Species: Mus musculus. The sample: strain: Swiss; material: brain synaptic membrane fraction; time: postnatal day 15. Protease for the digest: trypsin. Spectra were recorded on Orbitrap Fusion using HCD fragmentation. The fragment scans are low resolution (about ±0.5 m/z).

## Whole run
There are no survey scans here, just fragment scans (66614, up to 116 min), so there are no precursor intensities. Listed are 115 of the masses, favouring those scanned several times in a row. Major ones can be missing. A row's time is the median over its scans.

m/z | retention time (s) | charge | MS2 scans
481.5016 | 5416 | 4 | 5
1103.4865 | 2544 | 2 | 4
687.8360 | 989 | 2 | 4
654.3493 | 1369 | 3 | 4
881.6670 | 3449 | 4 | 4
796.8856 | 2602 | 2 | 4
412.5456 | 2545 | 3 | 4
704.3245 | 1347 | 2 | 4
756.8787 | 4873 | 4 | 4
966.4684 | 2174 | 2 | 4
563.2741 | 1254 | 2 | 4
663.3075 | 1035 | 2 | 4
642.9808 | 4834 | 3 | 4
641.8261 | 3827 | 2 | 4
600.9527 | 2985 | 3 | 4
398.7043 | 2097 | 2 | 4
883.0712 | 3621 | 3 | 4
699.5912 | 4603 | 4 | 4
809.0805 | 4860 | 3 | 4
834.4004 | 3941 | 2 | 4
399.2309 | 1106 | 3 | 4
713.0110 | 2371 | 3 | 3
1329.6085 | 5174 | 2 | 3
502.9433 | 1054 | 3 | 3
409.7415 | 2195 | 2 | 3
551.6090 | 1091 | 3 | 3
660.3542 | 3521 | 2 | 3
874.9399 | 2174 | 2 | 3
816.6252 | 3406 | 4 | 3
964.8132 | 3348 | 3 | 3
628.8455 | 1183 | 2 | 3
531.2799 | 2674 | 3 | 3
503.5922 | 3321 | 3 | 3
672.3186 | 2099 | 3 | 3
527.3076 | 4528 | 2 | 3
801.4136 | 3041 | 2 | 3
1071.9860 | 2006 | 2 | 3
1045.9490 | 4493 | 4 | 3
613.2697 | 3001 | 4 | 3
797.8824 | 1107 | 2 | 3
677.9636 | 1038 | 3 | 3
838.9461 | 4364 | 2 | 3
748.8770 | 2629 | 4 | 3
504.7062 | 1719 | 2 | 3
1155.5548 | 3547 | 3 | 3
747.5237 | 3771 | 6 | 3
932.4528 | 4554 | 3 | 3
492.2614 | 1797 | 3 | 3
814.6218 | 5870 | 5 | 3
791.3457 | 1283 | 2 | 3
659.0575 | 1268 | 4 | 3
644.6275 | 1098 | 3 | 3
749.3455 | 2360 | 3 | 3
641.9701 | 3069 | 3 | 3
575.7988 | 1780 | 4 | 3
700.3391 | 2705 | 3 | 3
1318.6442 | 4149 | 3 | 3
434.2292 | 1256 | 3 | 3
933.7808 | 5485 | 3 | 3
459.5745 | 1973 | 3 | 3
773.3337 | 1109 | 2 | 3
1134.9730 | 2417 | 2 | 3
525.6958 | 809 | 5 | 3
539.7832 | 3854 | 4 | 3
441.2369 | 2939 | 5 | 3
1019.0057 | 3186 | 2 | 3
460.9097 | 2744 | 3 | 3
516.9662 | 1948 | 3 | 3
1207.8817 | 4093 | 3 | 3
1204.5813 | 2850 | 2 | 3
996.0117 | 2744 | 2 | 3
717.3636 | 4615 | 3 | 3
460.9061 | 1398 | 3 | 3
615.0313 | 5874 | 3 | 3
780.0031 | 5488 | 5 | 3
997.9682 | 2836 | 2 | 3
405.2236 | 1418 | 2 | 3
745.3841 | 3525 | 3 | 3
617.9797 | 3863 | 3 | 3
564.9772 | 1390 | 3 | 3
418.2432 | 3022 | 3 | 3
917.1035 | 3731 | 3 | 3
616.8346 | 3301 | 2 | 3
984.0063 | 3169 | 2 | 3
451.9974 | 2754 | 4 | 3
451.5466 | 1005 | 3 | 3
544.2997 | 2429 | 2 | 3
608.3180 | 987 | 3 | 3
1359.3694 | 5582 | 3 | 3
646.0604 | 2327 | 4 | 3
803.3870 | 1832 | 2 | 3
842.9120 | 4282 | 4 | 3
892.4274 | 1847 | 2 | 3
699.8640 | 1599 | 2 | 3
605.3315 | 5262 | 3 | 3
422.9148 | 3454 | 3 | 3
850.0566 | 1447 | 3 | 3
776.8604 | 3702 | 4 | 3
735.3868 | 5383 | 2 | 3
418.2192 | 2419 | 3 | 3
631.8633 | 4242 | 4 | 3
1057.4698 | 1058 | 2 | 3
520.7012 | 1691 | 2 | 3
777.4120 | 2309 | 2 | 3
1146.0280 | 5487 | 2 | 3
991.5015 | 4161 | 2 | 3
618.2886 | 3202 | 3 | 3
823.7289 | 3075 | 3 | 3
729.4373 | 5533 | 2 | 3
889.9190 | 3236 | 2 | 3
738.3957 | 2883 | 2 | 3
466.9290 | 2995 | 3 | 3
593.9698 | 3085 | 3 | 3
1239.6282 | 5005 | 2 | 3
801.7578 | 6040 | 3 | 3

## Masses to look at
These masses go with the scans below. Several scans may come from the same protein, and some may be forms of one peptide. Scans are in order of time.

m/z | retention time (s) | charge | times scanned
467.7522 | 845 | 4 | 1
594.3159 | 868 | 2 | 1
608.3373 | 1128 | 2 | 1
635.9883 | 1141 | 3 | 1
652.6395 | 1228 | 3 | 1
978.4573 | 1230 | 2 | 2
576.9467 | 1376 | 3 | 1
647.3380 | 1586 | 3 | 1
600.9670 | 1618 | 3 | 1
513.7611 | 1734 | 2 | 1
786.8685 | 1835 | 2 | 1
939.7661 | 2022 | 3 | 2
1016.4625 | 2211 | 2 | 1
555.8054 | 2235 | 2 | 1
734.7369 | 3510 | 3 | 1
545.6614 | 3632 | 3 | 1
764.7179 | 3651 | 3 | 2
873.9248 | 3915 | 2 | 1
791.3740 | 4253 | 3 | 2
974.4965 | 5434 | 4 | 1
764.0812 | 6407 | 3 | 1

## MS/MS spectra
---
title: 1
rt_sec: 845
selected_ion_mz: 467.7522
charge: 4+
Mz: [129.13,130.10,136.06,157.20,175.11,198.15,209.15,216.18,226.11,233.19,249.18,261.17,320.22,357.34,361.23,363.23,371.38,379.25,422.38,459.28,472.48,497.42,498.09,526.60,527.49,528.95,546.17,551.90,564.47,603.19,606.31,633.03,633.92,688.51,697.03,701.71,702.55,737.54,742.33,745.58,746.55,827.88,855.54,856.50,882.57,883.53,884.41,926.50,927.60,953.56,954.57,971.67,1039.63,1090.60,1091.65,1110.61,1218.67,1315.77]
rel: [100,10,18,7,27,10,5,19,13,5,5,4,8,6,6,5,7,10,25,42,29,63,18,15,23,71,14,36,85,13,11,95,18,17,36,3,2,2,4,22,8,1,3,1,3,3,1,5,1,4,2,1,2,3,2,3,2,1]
Peak identities: 633.03 (y11 2+) | 564.47 (y10 2+) | 528.95 (y9 2+) | 497.42 (y13 3+) | 459.28 (b4-NH3 or y12-H2O 3+) | 551.90 (y14 3+) | 697.03 (y12 2+) | 472.48 (y8 2+) | 175.11 (y1) | 422.38 (y11 3+) | 745.58 (y13 2+) | 216.18 (b2) | 136.06 (Y immonium) | 546.17 (y4) | 603.19 (y5) | 379.25 (b3) | 198.15 (b2-H2O) | 157.20 (y1-H2O) | 361.23 (b3-H2O) | 926.50 (y8-NH3) | 742.33 (y6-NH3) | 855.54 (y7-NH3) | 1110.61 (y10-NH3) | 1039.63 (y9-NH3) | 856.50 (y7-NH3 iso1) | 927.60 (y8-NH3 iso1)
Matches:
1. SKYPQHALALRGQQDR | 0.99

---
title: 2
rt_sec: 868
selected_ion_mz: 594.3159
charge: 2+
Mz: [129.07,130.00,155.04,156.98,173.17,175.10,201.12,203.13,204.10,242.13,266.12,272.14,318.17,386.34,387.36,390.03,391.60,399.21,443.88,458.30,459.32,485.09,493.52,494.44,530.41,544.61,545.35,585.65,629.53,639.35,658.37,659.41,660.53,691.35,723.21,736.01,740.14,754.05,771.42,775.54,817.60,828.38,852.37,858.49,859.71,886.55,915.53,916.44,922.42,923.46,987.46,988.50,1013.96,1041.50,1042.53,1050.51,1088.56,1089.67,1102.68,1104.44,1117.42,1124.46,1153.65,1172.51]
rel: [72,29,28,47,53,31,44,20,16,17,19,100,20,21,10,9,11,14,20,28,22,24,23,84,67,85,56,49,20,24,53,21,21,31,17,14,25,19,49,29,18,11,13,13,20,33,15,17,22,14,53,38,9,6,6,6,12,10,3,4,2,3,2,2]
Peak identities: 272.14 (y2) | 494.44 (y8 2+) | 530.41 (b5 or y4) | 173.17 (a2) | 987.46 (y8) | 658.37 (y5) | 771.42 (y6) | 585.65 (precursor-H2O 2+) | 201.12 (b2) | 988.50 (y8 iso1) | 886.55 (y7) | 175.10 (y1) | 386.34 (y6 2+) | 659.41 (y5 iso1) | 443.88 (y7 2+) | 916.44 (b8) | 399.21 (b4-H2O) | 1088.56 (y9) | 1089.67 (y9 iso1)
Matches:
1. VTTDLKEEPR | 0.99

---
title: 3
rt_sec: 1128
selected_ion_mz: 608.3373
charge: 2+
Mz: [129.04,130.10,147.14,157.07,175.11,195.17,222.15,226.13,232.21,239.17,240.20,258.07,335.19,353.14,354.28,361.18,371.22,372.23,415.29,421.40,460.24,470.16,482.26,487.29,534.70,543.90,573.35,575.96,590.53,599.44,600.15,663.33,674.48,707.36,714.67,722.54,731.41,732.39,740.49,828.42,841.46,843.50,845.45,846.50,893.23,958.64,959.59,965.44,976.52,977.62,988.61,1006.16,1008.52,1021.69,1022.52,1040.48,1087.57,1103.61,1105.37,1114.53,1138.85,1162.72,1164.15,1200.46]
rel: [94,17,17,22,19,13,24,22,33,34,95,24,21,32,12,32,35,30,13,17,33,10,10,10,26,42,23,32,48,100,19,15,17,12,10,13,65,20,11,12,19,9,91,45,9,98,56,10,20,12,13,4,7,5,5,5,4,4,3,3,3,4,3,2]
Peak identities: 599.44 (precursor-H2O 2+) | 958.64 (y9) | 240.20 (b2-H2O) | 845.45 (y8) | 731.41 (y7) | 959.59 (y9 iso1) | 846.50 (y8 iso1) | 543.90 (y10 2+) | 371.22 (b3) | 460.24 (y4) | 232.21 (y2) | 353.14 (b3-H2O) | 361.18 (y3) | 258.07 (b2) | 573.35 (y5) | 157.07 (y1-H2O) | 732.39 (y7 iso1) | 175.11 (y1) | 674.48 (y6) | 828.42 (y8-NH3)
Matches:
1. EKLNGTIVEGR | 0.99

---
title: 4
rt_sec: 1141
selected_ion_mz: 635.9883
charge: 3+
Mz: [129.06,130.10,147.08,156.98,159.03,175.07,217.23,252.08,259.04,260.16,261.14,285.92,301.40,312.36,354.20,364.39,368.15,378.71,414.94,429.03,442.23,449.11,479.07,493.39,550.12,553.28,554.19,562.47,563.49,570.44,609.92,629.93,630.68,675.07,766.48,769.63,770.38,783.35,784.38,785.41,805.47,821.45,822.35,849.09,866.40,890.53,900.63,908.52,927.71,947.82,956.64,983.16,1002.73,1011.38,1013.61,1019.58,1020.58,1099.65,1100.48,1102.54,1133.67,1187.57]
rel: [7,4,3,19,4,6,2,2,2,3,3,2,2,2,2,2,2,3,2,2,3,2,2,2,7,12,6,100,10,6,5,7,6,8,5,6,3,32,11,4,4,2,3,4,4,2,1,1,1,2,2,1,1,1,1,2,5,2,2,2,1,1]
Peak identities: 562.47 (y11 2+) | 783.35 (b7) | 156.98 (y1-H2O) | 553.28 (y5-NH3 or y11-H2O 2+) | 784.38 (b7 iso1) | 550.12 (y16 3+) | 570.44 (y5) | 175.07 (y1) | 866.40 (b17 2+) | 259.04 (b2)
Matches:
1. EEVGPRDPGGRGEPGLQR | 0.90

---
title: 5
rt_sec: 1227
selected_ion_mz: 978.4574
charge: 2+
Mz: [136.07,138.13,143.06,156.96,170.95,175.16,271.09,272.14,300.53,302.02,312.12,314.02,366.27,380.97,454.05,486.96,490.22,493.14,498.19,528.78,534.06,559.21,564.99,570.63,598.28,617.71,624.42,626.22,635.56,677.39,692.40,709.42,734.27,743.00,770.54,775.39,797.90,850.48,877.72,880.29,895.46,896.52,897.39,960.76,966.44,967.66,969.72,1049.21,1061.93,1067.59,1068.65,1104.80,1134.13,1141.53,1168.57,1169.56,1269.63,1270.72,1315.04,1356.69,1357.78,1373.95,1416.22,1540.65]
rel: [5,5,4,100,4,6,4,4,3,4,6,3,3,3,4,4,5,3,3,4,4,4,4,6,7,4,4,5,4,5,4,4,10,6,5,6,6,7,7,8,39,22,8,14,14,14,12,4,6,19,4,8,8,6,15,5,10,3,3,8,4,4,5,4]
Peak identities: 156.96 (y1-H2O) | 895.46 (y8) | 896.52 (y8 iso1) | 1067.59 (y10) | 1168.57 (y11) | 966.44 (y9) | 969.72 (precursor-H2O 2+) | 1269.63 (y12) | 734.27 (y14-H2O 2+ or y14-NH3 2+) | 1356.69 (y13) | 743.00 (y14 2+) | 175.16 (y1) | 1141.53 (b12-NH3) | 312.12 (y2) | 1169.56 (y11 iso1) | 1068.65 (y10 iso1) | 1357.78 (y13 iso1) | 143.06 (a2) | 1270.72 (y12 iso1)
Matches:
1. GLGEDQSTTTAPSNGVEHR | 0.99

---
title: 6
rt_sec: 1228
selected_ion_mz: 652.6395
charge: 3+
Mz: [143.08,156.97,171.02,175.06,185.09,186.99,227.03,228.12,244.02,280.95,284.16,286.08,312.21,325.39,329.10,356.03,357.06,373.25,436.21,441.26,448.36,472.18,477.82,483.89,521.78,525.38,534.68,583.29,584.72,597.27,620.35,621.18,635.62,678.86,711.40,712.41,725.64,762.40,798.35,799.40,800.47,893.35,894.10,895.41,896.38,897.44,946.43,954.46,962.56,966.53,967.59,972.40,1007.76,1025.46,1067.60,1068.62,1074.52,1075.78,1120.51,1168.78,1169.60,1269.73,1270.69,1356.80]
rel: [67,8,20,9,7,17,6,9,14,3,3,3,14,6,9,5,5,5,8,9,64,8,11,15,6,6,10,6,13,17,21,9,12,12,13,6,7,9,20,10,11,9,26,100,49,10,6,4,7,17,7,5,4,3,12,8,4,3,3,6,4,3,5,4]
The same neutral mass as scan 5, in a different charge state and at about the same time. The peaks in common include scan 5's y1, y2, y8, y9, y10, y12 and y13.
Peak identities: 895.41 (y8) | 143.08 (a2) | 448.36 (y8 2+) | 896.38 (y8 iso1) | 798.35 (y7) | 171.02 (b2) | 966.53 (y9) | 597.27 (y5) | 483.89 (y9 2+) | 312.21 (y2) | 711.40 (y6) | 584.72 (y11 2+) | 1067.60 (y10) | 678.86 (y13 2+) | 635.62 (y12 2+) | 800.47 (y15 2+) | 799.40 (y7 iso1) | 441.26 (y3) | 893.35 (y17 2+) | 228.12 (b3) | 175.06 (y1) | 1068.62 (y10 iso1) | 472.18 (b5) | 436.21 (b9-H2O 2+) | 967.59 (y9 iso1) | 712.41 (y6 iso1) | 583.29 (b6-NH3) | 525.38 (y10-H2O 2+) | 972.40 (b10-H2O) | 1356.80 (y13) | 1269.73 (y12)
Matches:
1. GLGEDQSTTTAPSNGVEHR | 0.99

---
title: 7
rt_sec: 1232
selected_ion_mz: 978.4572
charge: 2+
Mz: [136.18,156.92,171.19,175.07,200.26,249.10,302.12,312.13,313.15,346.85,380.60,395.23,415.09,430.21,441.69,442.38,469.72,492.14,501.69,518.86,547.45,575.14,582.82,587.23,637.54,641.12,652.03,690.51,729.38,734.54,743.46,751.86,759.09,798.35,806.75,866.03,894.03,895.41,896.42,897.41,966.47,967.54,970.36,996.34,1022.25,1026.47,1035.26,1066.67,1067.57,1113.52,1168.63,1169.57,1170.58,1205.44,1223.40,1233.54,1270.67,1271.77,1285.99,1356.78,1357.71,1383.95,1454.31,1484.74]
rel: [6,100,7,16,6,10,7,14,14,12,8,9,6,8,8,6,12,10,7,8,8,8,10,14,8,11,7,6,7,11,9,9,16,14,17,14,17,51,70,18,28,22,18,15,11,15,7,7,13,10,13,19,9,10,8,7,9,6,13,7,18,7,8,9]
The same precursor as scan 5 and at about the same time. Shared peaks include scan 5's y1, y2, y8, y9, y10, y11 and y13.
Peak identities: 895.41 (y8) | 966.47 (y9) | 175.07 (y1) | 312.13 (y2) | 798.35 (y7) | 1067.57 (y10) | 1168.63 (y11) | 1484.74 (y14) | 1356.78 (y13) | 171.19 (b2) | 200.26 (a3)
Matches:
1. GLGEDQSTTTAPSNGVEHR | 0.99

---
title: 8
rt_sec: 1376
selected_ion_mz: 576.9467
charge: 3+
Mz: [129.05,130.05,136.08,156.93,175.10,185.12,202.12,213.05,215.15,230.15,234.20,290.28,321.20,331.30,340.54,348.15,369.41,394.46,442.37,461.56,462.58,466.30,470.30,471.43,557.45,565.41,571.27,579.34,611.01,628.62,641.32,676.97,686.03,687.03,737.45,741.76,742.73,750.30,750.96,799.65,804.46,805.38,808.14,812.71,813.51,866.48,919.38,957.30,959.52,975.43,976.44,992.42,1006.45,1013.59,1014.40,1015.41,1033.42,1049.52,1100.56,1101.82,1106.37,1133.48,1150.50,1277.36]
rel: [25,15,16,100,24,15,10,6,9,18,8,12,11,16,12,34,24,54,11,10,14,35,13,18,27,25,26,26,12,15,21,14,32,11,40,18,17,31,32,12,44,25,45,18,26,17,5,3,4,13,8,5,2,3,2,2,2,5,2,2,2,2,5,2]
Peak identities: 808.14 (y13 2+) | 737.45 (y6) | 466.30 (y3) | 686.03 (y11 2+) | 750.30 (y12 2+) | 579.34 (y4) | 571.27 (precursor-H2O 3+) | 175.10 (y1) | 369.41 (y6 2+) | 230.15 (b2) | 866.48 (y7) | 136.08 (Y immonium) | 676.97 (y11-H2O 2+) | 975.43 (b8-NH3) | 290.28 (y4 2+) | 202.12 (a2) | 976.44 (b8-NH3 iso1) | 213.05 (b2-NH3) | 992.42 (b8) | 1150.50 (b10) | 1049.52 (b9) | 1013.59 (y8) | 1100.56 (y9) | 1014.40 (y8 iso1) | 1133.48 (b10-NH3)
Matches:
1. NDENRSFEGTLYKR | 0.99

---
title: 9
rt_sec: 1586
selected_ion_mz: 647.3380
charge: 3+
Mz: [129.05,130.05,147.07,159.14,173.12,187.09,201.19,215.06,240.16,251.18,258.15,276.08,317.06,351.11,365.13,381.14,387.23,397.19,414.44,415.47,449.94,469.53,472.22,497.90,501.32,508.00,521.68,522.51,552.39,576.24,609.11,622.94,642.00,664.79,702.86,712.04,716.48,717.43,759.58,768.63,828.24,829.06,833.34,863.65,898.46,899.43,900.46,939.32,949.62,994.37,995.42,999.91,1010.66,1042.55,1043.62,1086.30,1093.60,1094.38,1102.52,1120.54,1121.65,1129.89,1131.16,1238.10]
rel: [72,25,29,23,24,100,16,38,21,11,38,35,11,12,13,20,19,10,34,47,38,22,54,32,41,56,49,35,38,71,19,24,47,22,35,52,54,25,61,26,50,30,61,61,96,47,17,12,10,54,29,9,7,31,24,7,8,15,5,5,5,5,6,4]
Peak identities: 187.09 (a2) | 898.46 (y8) | 129.05 (y1-H2O) | 576.24 (y15 3+) | 833.34 (b15 2+) | 863.65 (y15 2+) | 759.58 (y13 2+) | 472.22 (b8 2+) | 712.04 (b13 2+) | 828.24 (y14 2+) | 521.68 (b9 2+) | 899.43 (y8 iso1) | 552.39 (y14 3+) | 215.06 (b2) | 449.94 (y8 2+) | 258.15 (a3) | 702.86 (y12 2+ or b13-H2O 2+) | 276.08 (y2) | 1042.55 (b9) | 147.07 (y1) | 768.63 (b14 2+) | 1043.62 (b9 iso1) | 387.23 (y3-H2O) | 609.11 (y16 3+) | 1093.60 (y10-NH3) | 1121.65 (b10-H2O)
Matches:
1. DVAHNHRLVPGPELEEK | 0.99

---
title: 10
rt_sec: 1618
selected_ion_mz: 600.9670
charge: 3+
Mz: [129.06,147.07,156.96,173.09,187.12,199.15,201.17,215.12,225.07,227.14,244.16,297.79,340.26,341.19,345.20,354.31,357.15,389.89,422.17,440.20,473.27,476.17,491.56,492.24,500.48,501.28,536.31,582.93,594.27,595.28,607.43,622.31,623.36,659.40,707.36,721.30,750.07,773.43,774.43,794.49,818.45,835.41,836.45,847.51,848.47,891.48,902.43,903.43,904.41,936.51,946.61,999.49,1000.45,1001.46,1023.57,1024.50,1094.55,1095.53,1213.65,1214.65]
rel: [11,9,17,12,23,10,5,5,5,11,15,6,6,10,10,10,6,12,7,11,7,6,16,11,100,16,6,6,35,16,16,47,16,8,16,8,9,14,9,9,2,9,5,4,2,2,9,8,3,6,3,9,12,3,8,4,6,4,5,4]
Peak identities: 622.31 (y5) | 594.27 (b7) | 623.36 (y5 iso1) | 595.28 (b7 iso1) | 707.36 (b8) | 389.89 (b9 2+) | 440.20 (b5) | 129.06 (y1-H2O) | 354.31 (b8 2+) | 147.07 (y1) | 835.41 (y7) | 721.30 (y6) | 1023.57 (y9) | 422.17 (b5-H2O) | 936.51 (y8) | 1094.55 (y10) | 297.79 (b7 2+) | 225.07 (b2) | 836.45 (y7 iso1) | 1024.50 (y9 iso1) | 847.51 (b10-H2O) | 1095.53 (y10 iso1) | 848.47 (b10-H2O iso1) | 818.45 (y7-NH3)
Matches:
1. HSAGSPGIASTNVPSYQK | 0.99

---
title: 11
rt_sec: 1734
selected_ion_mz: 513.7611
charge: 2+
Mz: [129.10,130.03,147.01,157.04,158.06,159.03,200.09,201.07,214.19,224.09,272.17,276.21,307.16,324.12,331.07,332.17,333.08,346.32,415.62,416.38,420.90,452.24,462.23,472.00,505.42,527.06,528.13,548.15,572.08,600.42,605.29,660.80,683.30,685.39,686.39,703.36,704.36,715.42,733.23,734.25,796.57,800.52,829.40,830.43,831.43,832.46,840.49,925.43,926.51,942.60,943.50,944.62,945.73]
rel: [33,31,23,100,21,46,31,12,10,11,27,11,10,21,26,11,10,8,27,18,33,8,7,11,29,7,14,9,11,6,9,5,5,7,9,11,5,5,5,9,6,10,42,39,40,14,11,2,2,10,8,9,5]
Peak identities: 129.10 (y1-H2O) | 420.90 (y6 2+) | 147.01 (y1) | 324.12 (b2) | 703.36 (y5) | 840.49 (y6) | 276.21 (y2) | 686.39 (y5-NH3) | 548.15 (b4-NH3) | 734.25 (b5-NH3) | 452.24 (b3) | 462.23 (y3) | 685.39 (y5-H2O) | 733.23 (b5-H2O) | 704.36 (y5 iso1)
Matches:
1. WHQLWEK | 0.99

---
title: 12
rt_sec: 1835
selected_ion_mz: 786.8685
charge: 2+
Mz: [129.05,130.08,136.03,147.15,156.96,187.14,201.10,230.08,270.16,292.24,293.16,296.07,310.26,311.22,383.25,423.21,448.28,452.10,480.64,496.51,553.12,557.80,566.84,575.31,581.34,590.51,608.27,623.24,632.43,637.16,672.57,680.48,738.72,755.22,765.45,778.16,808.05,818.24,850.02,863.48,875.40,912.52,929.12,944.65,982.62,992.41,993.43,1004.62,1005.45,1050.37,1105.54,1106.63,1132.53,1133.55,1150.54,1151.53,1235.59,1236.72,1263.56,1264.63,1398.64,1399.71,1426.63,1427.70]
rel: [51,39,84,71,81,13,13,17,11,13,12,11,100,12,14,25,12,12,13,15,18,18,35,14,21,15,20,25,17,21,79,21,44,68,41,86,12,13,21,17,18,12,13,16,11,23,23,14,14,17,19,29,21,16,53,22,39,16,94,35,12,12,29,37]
Against scan 8, this peptide measures about 156.10 Da lighter. Shared peaks include scan 8's b2, b8 and b10. Moved by the same mass, divided by the ion's charge: that scan's y3 to 310.26 (y2 here), y4 to 423.21 (y3 here), y6 to 581.34 (y5 here), y11 2+ to 608.27 (y10 2+ here), y12 2+ to 672.57 (y11 2+ here).
Peak identities: 310.26 (y2) | 1263.56 (b11) | 778.16 (precursor-H2O 2+) | 136.03 (Y immonium) | 672.57 (y11 2+) | 147.15 (y1) | 1150.54 (b10) | 129.05 (y1-H2O) | 1264.63 (b11 iso1) | 1426.63 (b12) | 423.21 (y3) | 992.41 (b8) | 1151.53 (b10 iso1) | 581.34 (y5) | 1132.53 (b10-H2O) | 608.27 (y10 2+) | 632.43 (b11 2+) | 863.48 (b7) | 230.08 (b2) | 1133.55 (b10-H2O iso1) | 292.24 (y2-H2O) | 1398.64 (a12)
Matches:
1. NDENRSFEGTLYK | 0.99

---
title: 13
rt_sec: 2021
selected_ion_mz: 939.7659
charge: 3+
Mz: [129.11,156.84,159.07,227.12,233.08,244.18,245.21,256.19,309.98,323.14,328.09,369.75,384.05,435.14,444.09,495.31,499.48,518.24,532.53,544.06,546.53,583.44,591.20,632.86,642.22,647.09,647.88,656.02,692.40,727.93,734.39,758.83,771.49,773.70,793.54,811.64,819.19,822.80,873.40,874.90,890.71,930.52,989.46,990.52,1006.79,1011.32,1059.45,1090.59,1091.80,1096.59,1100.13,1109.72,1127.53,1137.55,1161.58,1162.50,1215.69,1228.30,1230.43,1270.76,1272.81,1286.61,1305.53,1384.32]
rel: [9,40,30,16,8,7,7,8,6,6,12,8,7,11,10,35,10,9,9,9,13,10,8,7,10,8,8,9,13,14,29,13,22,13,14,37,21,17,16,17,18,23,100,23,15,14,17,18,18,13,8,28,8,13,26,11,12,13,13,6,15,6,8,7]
Peak identities: 989.46 (y11) | 495.31 (y11 2+) | 734.39 (y8) | 1161.58 (y13) | 990.52 (y11 iso1) | 1090.59 (y12) | 1272.81 (y27 2+) | 1006.79 (b21 2+) | 793.54 (b16 2+) | 773.70 (y25 3+) | 435.14 (y5) | 1162.50 (y13 iso1) | 129.11 (y1-H2O) | 256.19 (b3-H2O) | 1100.13 (y24-H2O 2+) | 1270.76 (b12)
Matches:
1. GSEPETPSEKVEGSNGAATPSAPVCGSGSK | 0.90

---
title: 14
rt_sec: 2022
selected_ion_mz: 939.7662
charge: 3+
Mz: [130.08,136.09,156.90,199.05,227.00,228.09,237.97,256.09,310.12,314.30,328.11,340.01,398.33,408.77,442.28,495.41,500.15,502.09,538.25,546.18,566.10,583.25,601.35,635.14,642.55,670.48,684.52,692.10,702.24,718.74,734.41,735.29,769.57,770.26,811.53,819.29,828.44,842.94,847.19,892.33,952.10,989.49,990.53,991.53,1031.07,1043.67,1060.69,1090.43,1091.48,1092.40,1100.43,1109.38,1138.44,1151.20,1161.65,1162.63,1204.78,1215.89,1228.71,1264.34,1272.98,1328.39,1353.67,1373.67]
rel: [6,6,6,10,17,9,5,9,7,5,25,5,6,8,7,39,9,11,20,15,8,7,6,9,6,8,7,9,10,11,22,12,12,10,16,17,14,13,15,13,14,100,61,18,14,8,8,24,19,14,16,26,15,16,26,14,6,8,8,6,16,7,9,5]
The same precursor as scan 13 and at about the same time. Recurring here: that scan's y8, y11, y11 2+, y12, y13 and y27 2+.
Peak identities: 989.49 (y11) | 990.53 (y11 iso1) | 495.41 (y11 2+) | 1109.38 (y24 2+) | 1161.65 (y13) | 1090.43 (y12) | 734.41 (y8) | 538.25 (y6) | 1091.48 (y12 iso1) | 1272.98 (y27 2+) | 1162.63 (y13 iso1) | 892.33 (y10) | 735.29 (y8 iso1) | 702.24 (y16 2+) | 256.09 (b3-H2O) | 500.15 (b5) | 1060.69 (y23 2+) | 583.25 (b6-H2O) | 601.35 (b6) | 130.08 (y1-NH3)
Matches:
1. GSEPETPSEKVEGSNGAATPSAPVCGSGSK | 0.90

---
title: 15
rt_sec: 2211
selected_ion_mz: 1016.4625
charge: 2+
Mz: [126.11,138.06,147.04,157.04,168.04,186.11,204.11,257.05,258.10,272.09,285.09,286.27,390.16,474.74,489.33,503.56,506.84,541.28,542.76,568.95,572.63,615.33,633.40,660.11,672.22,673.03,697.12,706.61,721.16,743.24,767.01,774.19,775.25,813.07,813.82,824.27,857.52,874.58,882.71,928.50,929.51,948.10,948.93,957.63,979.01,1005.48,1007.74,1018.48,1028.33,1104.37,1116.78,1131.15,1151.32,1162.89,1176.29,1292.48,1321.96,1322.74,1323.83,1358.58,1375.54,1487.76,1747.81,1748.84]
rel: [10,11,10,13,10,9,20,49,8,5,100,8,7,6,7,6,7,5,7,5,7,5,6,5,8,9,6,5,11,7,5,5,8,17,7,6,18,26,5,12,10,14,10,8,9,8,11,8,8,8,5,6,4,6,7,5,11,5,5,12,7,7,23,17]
Peak identities: 285.09 (b2) | 257.05 (a2) | 874.58 (y17 2+) | 1747.81 (y17) | 857.52 (y9) | 1748.84 (y17 iso1) | 948.10 (y18 2+) | 157.04 (y1-H2O) | 928.50 (y10) | 1358.58 (y14) | 1007.74 (precursor-H2O 2+) | 775.25 (a6) | 1005.48 (b8) | 1104.37 (b9) | 672.22 (y6) | 390.16 (y3) | 1487.76 (y15) | 743.24 (y7) | 615.33 (y5)
Matches:
1. HFPYEESDVAGGAGPQSQR | 0.99

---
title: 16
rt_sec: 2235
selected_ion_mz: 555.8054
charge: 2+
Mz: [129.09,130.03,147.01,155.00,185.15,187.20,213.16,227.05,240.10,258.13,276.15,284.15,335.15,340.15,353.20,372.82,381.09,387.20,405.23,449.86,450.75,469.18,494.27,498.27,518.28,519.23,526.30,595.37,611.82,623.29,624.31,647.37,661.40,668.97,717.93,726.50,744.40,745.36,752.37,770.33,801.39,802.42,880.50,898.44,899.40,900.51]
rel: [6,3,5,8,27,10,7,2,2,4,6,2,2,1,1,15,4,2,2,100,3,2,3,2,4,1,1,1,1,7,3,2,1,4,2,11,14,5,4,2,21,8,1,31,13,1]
Relative to scan 9, this peptide measures about 829.40 Da lighter. Shared peaks include that scan's y1, y2, y8 and y8 2+. Moved by the same mass: that scan's b9 to 213.16 (b2 here).
Peak identities: 449.86 (y8 2+) | 898.44 (y8) | 185.15 (a2) | 801.39 (y7) | 372.82 (y6 2+) | 744.40 (y6) | 899.40 (y8 iso1) | 802.42 (y7 iso1) | 213.16 (b2) | 129.09 (y1-H2O) | 276.15 (y2) | 745.36 (y6 iso1) | 147.01 (y1) | 258.13 (y2-H2O) | 518.28 (y4) | 405.23 (y3) | 519.23 (y4 iso1)
Matches:
1. LVPGPELEEK | 0.99

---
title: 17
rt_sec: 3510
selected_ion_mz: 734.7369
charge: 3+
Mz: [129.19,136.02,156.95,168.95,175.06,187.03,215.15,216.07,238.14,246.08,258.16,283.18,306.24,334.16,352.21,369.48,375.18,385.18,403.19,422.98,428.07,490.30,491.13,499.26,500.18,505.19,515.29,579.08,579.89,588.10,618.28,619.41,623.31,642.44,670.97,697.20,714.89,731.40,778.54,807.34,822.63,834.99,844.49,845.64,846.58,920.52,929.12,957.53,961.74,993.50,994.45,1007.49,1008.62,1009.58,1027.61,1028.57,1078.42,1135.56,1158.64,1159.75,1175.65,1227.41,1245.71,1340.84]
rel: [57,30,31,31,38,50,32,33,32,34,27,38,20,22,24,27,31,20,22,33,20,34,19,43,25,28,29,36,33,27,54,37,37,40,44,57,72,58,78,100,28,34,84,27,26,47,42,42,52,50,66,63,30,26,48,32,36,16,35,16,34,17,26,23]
Peak identities: 844.49 (y7) | 778.54 (y14 2+) | 714.89 (y13 2+) | 994.45 (y18 2+) | 731.40 (y6) | 697.20 (y19 3+) | 618.28 (y5) | 187.03 (a2) | 670.97 (y12 2+) | 929.12 (y17 2+) | 957.53 (y8) | 175.06 (y1) | 623.31 (b12 2+) | 834.99 (y15 2+) | 490.30 (y4) | 246.08 (y2) | 1028.57 (y9) | 215.15 (b2) | 375.18 (y3) | 515.29 (y9 2+) | 845.64 (y7 iso1) | 588.10 (b11 2+) | 1245.71 (b12) | 1340.84 (y12) | 403.19 (b4) | 385.18 (b4-H2O)
Matches:
1. LTMGMLKSPNTAILIKDEAR | 0.99

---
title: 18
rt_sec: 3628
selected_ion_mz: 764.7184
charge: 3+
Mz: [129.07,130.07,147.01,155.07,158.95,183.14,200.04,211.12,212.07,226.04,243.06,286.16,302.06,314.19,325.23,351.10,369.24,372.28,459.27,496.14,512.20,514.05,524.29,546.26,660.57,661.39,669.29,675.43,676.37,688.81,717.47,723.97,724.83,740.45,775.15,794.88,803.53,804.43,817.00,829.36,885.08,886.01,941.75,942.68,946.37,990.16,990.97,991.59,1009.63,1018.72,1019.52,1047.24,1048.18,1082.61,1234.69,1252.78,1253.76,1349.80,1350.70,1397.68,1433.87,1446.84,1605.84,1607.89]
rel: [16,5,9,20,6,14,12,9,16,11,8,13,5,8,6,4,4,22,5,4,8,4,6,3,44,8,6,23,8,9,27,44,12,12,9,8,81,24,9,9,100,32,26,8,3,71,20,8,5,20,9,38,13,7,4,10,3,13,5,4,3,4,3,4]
Peak identities: 885.08 (y16 2+) | 803.53 (y15 2+) | 990.16 (y18 2+) | 660.57 (y18 3+) | 1047.24 (y20 2+) | 717.47 (y13 2+) | 941.75 (y17 2+) | 372.28 (y3) | 1018.72 (y19 2+) | 129.07 (b2) | 286.16 (a5) | 200.04 (b3) | 740.45 (y7) | 775.15 (y14 2+) | 147.01 (y1) | 688.81 (y12 2+) | 314.19 (b5) | 794.88 (y15-NH3 2+ or y15-H2O 2+) | 991.59 (y9-H2O) | 1082.61 (y21 2+) | 669.29 (b8-H2O) | 524.29 (b7) | 459.27 (y4) | 1605.84 (y15) | 1433.87 (y13) | 546.26 (y5)
Matches:
1. AGAGGPLYGDGYGFRLPPSSPQK | 0.99

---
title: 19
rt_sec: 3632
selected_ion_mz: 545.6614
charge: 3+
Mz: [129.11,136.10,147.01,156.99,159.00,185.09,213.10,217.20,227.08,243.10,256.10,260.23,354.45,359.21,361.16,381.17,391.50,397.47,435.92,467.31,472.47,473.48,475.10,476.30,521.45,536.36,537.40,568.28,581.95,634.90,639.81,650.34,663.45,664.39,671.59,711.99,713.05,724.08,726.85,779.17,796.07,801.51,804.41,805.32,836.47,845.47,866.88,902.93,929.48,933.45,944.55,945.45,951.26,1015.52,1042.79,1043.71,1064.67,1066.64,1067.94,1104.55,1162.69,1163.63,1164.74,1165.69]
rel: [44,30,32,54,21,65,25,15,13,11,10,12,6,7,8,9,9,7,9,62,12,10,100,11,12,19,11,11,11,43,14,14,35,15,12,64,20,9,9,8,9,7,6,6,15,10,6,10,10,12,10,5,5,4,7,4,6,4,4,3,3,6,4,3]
Relative to scan 16, the neutral mass is about 524.37 Da heavier. Recurring here: that scan's b2 and y1. Shifted by that mass, divided by the ion's charge: that scan's y3 to 929.48 (y8 here), y4 to 1042.79 (y9 here), y6 2+ to 634.90 (y11 2+ here), y8 2+ to 711.99 (y13 2+ here).
Peak identities: 475.10 (y13 3+) | 185.09 (a2) | 711.99 (y13 2+) | 129.11 (y1-H2O) | 634.90 (y11 2+) | 663.45 (y12 2+) | 147.01 (y1) | 213.10 (b2) | 260.23 (y2) | 472.47 (y4) | 671.59 (y6) | 243.10 (y2-NH3) | 929.48 (y8) | 391.50 (y10 3+) | 1042.79 (y9) | 359.21 (y3) | 1163.63 (b11) | 1164.74 (b11 iso1) | 1043.71 (y9 iso1)
Matches:
1. LVPGPELEEKALVLK | 0.99

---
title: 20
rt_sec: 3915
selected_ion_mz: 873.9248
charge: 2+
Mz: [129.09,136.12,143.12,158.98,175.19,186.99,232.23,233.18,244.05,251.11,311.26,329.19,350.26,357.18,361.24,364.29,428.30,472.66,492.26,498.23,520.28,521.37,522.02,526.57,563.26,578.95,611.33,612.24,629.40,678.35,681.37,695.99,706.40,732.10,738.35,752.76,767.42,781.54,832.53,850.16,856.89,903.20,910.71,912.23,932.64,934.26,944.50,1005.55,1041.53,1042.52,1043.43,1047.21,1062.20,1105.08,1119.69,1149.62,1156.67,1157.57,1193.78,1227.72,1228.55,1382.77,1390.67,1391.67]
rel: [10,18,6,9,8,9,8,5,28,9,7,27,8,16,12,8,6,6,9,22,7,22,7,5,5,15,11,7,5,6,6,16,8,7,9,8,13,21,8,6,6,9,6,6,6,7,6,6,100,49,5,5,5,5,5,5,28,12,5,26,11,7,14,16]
Peak identities: 1041.53 (y9) | 1042.52 (y9 iso1) | 244.05 (b3) | 1156.67 (y10) | 329.19 (a4) | 1227.72 (y11) | 521.37 (y9 2+) | 498.23 (y4) | 781.54 (y7) | 136.12 (Y immonium) | 695.99 (y12 2+) | 357.18 (b4) | 578.95 (y10 2+) | 1390.67 (y12) | 361.24 (y3) | 1157.57 (y10 iso1) | 1228.55 (y11 iso1) | 611.33 (y5) | 158.98 (a2) | 492.26 (a5) | 186.99 (b2) | 232.23 (y2) | 175.19 (y1) | 520.28 (b5) | 678.35 (a7) | 472.66 (y8 2+) | 1005.55 (b10-H2O) | 944.50 (y8) | 563.26 (a6)
Matches:
1. GEGLYADPYGLLHEGR | 0.99

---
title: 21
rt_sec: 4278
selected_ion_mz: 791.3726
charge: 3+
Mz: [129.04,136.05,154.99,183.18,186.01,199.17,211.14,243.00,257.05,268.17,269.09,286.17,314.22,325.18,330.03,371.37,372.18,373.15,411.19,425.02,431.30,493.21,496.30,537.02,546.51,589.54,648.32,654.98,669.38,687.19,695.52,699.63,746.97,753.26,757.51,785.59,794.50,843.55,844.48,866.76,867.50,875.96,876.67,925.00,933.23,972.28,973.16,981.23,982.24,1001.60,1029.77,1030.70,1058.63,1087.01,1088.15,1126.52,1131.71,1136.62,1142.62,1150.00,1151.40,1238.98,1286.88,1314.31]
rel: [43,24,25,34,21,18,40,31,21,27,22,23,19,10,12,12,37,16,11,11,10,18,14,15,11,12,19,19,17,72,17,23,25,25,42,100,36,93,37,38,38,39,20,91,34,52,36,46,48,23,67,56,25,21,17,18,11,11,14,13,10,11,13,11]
Compared with scan 18, the neutral mass is about 79.96 Da heavier. Shared peaks include scan 18's y3. Moved by the same mass, divided by the ion's charge: scan 18's y13 2+ to 757.51, y15 2+ to 843.55, y16 2+ to 925.00, y18 2+ to 1029.77, y19 2+ to 1058.63.
Peak identities: 785.59 (precursor-H2O 3+) | 843.55 (y15 2+) | 925.00 (y16 2+) | 687.19 (b8 or y18 3+) | 1029.77 (y18 2+) | 981.23 (y17 2+ or y18-H3PO4 2+) | 129.04 (b2 or y1-H2O) | 757.51 (y13 2+) | 875.96 (y16-H3PO4 2+) | 372.18 (y3) | 794.50 (y15-H3PO4 2+) | 933.23 (y8) | 1058.63 (y19 2+) | 136.05 (Y immonium) | 286.17 (a5) | 1087.01 (y20 2+) | 257.05 (b4) | 669.38 (b8-H2O) | 496.30 (y9-H3PO4 2+ or a7) | 1136.62 (b13) | 411.19 (b6) | 1151.40 (y22 2+)
Matches:
1. AGAGGPLYGDGYGFRLPPSS[Phospho]PQK | 0.90
2. AGAGGPLYGDGYGFRLPPS[Phospho]SPQK | 0.05
The site of the modification is ambiguous.

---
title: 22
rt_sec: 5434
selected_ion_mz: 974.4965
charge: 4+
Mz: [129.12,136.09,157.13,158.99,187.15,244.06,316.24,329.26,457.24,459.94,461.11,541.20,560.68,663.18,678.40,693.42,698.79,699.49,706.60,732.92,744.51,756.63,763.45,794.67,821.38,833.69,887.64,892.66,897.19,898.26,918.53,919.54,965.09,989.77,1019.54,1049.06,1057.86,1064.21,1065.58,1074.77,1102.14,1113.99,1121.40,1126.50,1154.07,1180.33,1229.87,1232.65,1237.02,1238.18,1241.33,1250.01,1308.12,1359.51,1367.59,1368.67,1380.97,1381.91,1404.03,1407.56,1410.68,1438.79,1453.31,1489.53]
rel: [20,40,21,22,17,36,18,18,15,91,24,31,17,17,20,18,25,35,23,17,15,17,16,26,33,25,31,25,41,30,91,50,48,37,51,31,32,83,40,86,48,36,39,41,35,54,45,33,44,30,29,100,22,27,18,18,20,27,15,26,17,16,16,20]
Peak identities: 1250.01 (b25 2+) | 918.53 (y9) | 459.94 (y9 2+) | 1180.33 (y34 3+) | 919.54 (y9 iso1) | 1102.14 (y32 3+) | 965.09 (b18 2+) | 1237.02 (y36 3+) | 136.09 (Y immonium) | 244.06 (b3) | 821.38 (y8) | 1407.56 (b28 2+) | 698.79 (y13 2+) | 833.69 (b25 3+) | 158.99 (a2) | 157.13 (y1-H2O) | 329.26 (a4) | 1368.67 (b13-H2O) | 693.42 (y6) | 187.15 (b2) | 756.63 (y14 2+)
Matches:
1. GEGLYADPYGLLHEGRLSLAAAAGDPFAYPGAGGLYKR at M+1 | 0.90

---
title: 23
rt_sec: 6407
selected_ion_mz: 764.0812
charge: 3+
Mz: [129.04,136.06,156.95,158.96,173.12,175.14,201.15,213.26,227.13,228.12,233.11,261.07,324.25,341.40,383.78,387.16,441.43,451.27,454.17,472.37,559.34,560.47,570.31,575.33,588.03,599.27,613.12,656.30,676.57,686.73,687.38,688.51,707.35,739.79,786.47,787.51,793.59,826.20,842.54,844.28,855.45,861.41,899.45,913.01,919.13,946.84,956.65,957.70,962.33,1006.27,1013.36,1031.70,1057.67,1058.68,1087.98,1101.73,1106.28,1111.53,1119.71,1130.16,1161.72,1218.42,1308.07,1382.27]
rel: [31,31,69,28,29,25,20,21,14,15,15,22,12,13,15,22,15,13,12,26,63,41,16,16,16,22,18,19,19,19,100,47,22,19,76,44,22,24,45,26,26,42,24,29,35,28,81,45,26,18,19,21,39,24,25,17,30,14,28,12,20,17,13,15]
Peak identities: 687.38 (y6) | 956.65 (y9) | 786.47 (y7) | 559.34 (y5) | 688.51 (y6 iso1) | 957.70 (y9 iso1) | 787.51 (y7 iso1) | 1057.67 (y10) | 472.37 (y4) | 175.14 (y1) | 1058.68 (y10 iso1) | 261.07 (b2) | 201.15 (y3 2+) | 1006.27 (y19-H2O 2+) | 233.11 (a2)
Matches:
1. MEAMEKQIASLTGLVQSALLR at M+1 | 0.99

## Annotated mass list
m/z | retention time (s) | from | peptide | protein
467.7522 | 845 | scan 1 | SKYPQHALALRGQQDR | Srcin1
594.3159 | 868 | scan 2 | VTTDLKEEPR | Sbf2
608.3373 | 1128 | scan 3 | EKLNGTIVEGR | Rbfox3
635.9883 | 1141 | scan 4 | EEVGPRDPGGRGEPGLQR | a variant or close relative of Srcin1
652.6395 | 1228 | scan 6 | GLGEDQSTTTAPSNGVEHR | Sbf2
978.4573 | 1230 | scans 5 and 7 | GLGEDQSTTTAPSNGVEHR | Sbf2
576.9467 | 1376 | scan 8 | NDENRSFEGTLYKR | Sbf2
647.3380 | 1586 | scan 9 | DVAHNHRLVPGPELEEK | a variant or close relative of Srcin1
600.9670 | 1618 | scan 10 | HSAGSPGIASTNVPSYQK | Sbf2
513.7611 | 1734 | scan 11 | WHQLWEK | Sbf2
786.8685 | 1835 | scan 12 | NDENRSFEGTLYK | Sbf2
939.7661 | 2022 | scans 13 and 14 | GSEPETPSEKVEGSNGAATPSAPVCGSGSK | Srcin1
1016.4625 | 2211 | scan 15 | HFPYEESDVAGGAGPQSQR | Sbf2
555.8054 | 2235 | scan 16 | LVPGPELEEK | a variant or close relative of Srcin1
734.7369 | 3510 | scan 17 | LTMGMLKSPNTAILIKDEAR | Srcin1
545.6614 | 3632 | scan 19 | LVPGPELEEKALVLK | a variant or close relative of Srcin1
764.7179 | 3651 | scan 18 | AGAGGPLYGDGYGFRLPPSSPQK | a variant or close relative of Srcin1
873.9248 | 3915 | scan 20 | GEGLYADPYGLLHEGR | Srcin1
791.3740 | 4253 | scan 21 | AGAGGPLYGDGYGFRLPPSS[Phospho]PQK (site uncertain) | a variant or close relative of Srcin1
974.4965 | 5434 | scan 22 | GEGLYADPYGLLHEGRLSLAAAAGDPFAYPGAGGLYKR at M+1 | a variant or close relative of Srcin1
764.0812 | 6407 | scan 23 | MEAMEKQIASLTGLVQSALLR at M+1 | Srcin1

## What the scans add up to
- Scans 1, 4, 9, 13, 14, 16, 17, 18, 19, 20, 21, 22 and 23: 11 peptides of SRC kinase signaling inhibitor 1 (Srcin1, Q9QWI6) or of its close relatives.
- Scans 2, 5, 6, 7, 8, 10, 11, 12 and 15: 7 peptides of Myotubularin-related protein 13 (Sbf2, E9PXF8). These scans cover residues 1626-1644, 1683-1699, 1706-1723, 1733-1751 and 1763-1776 of its 1872 residues.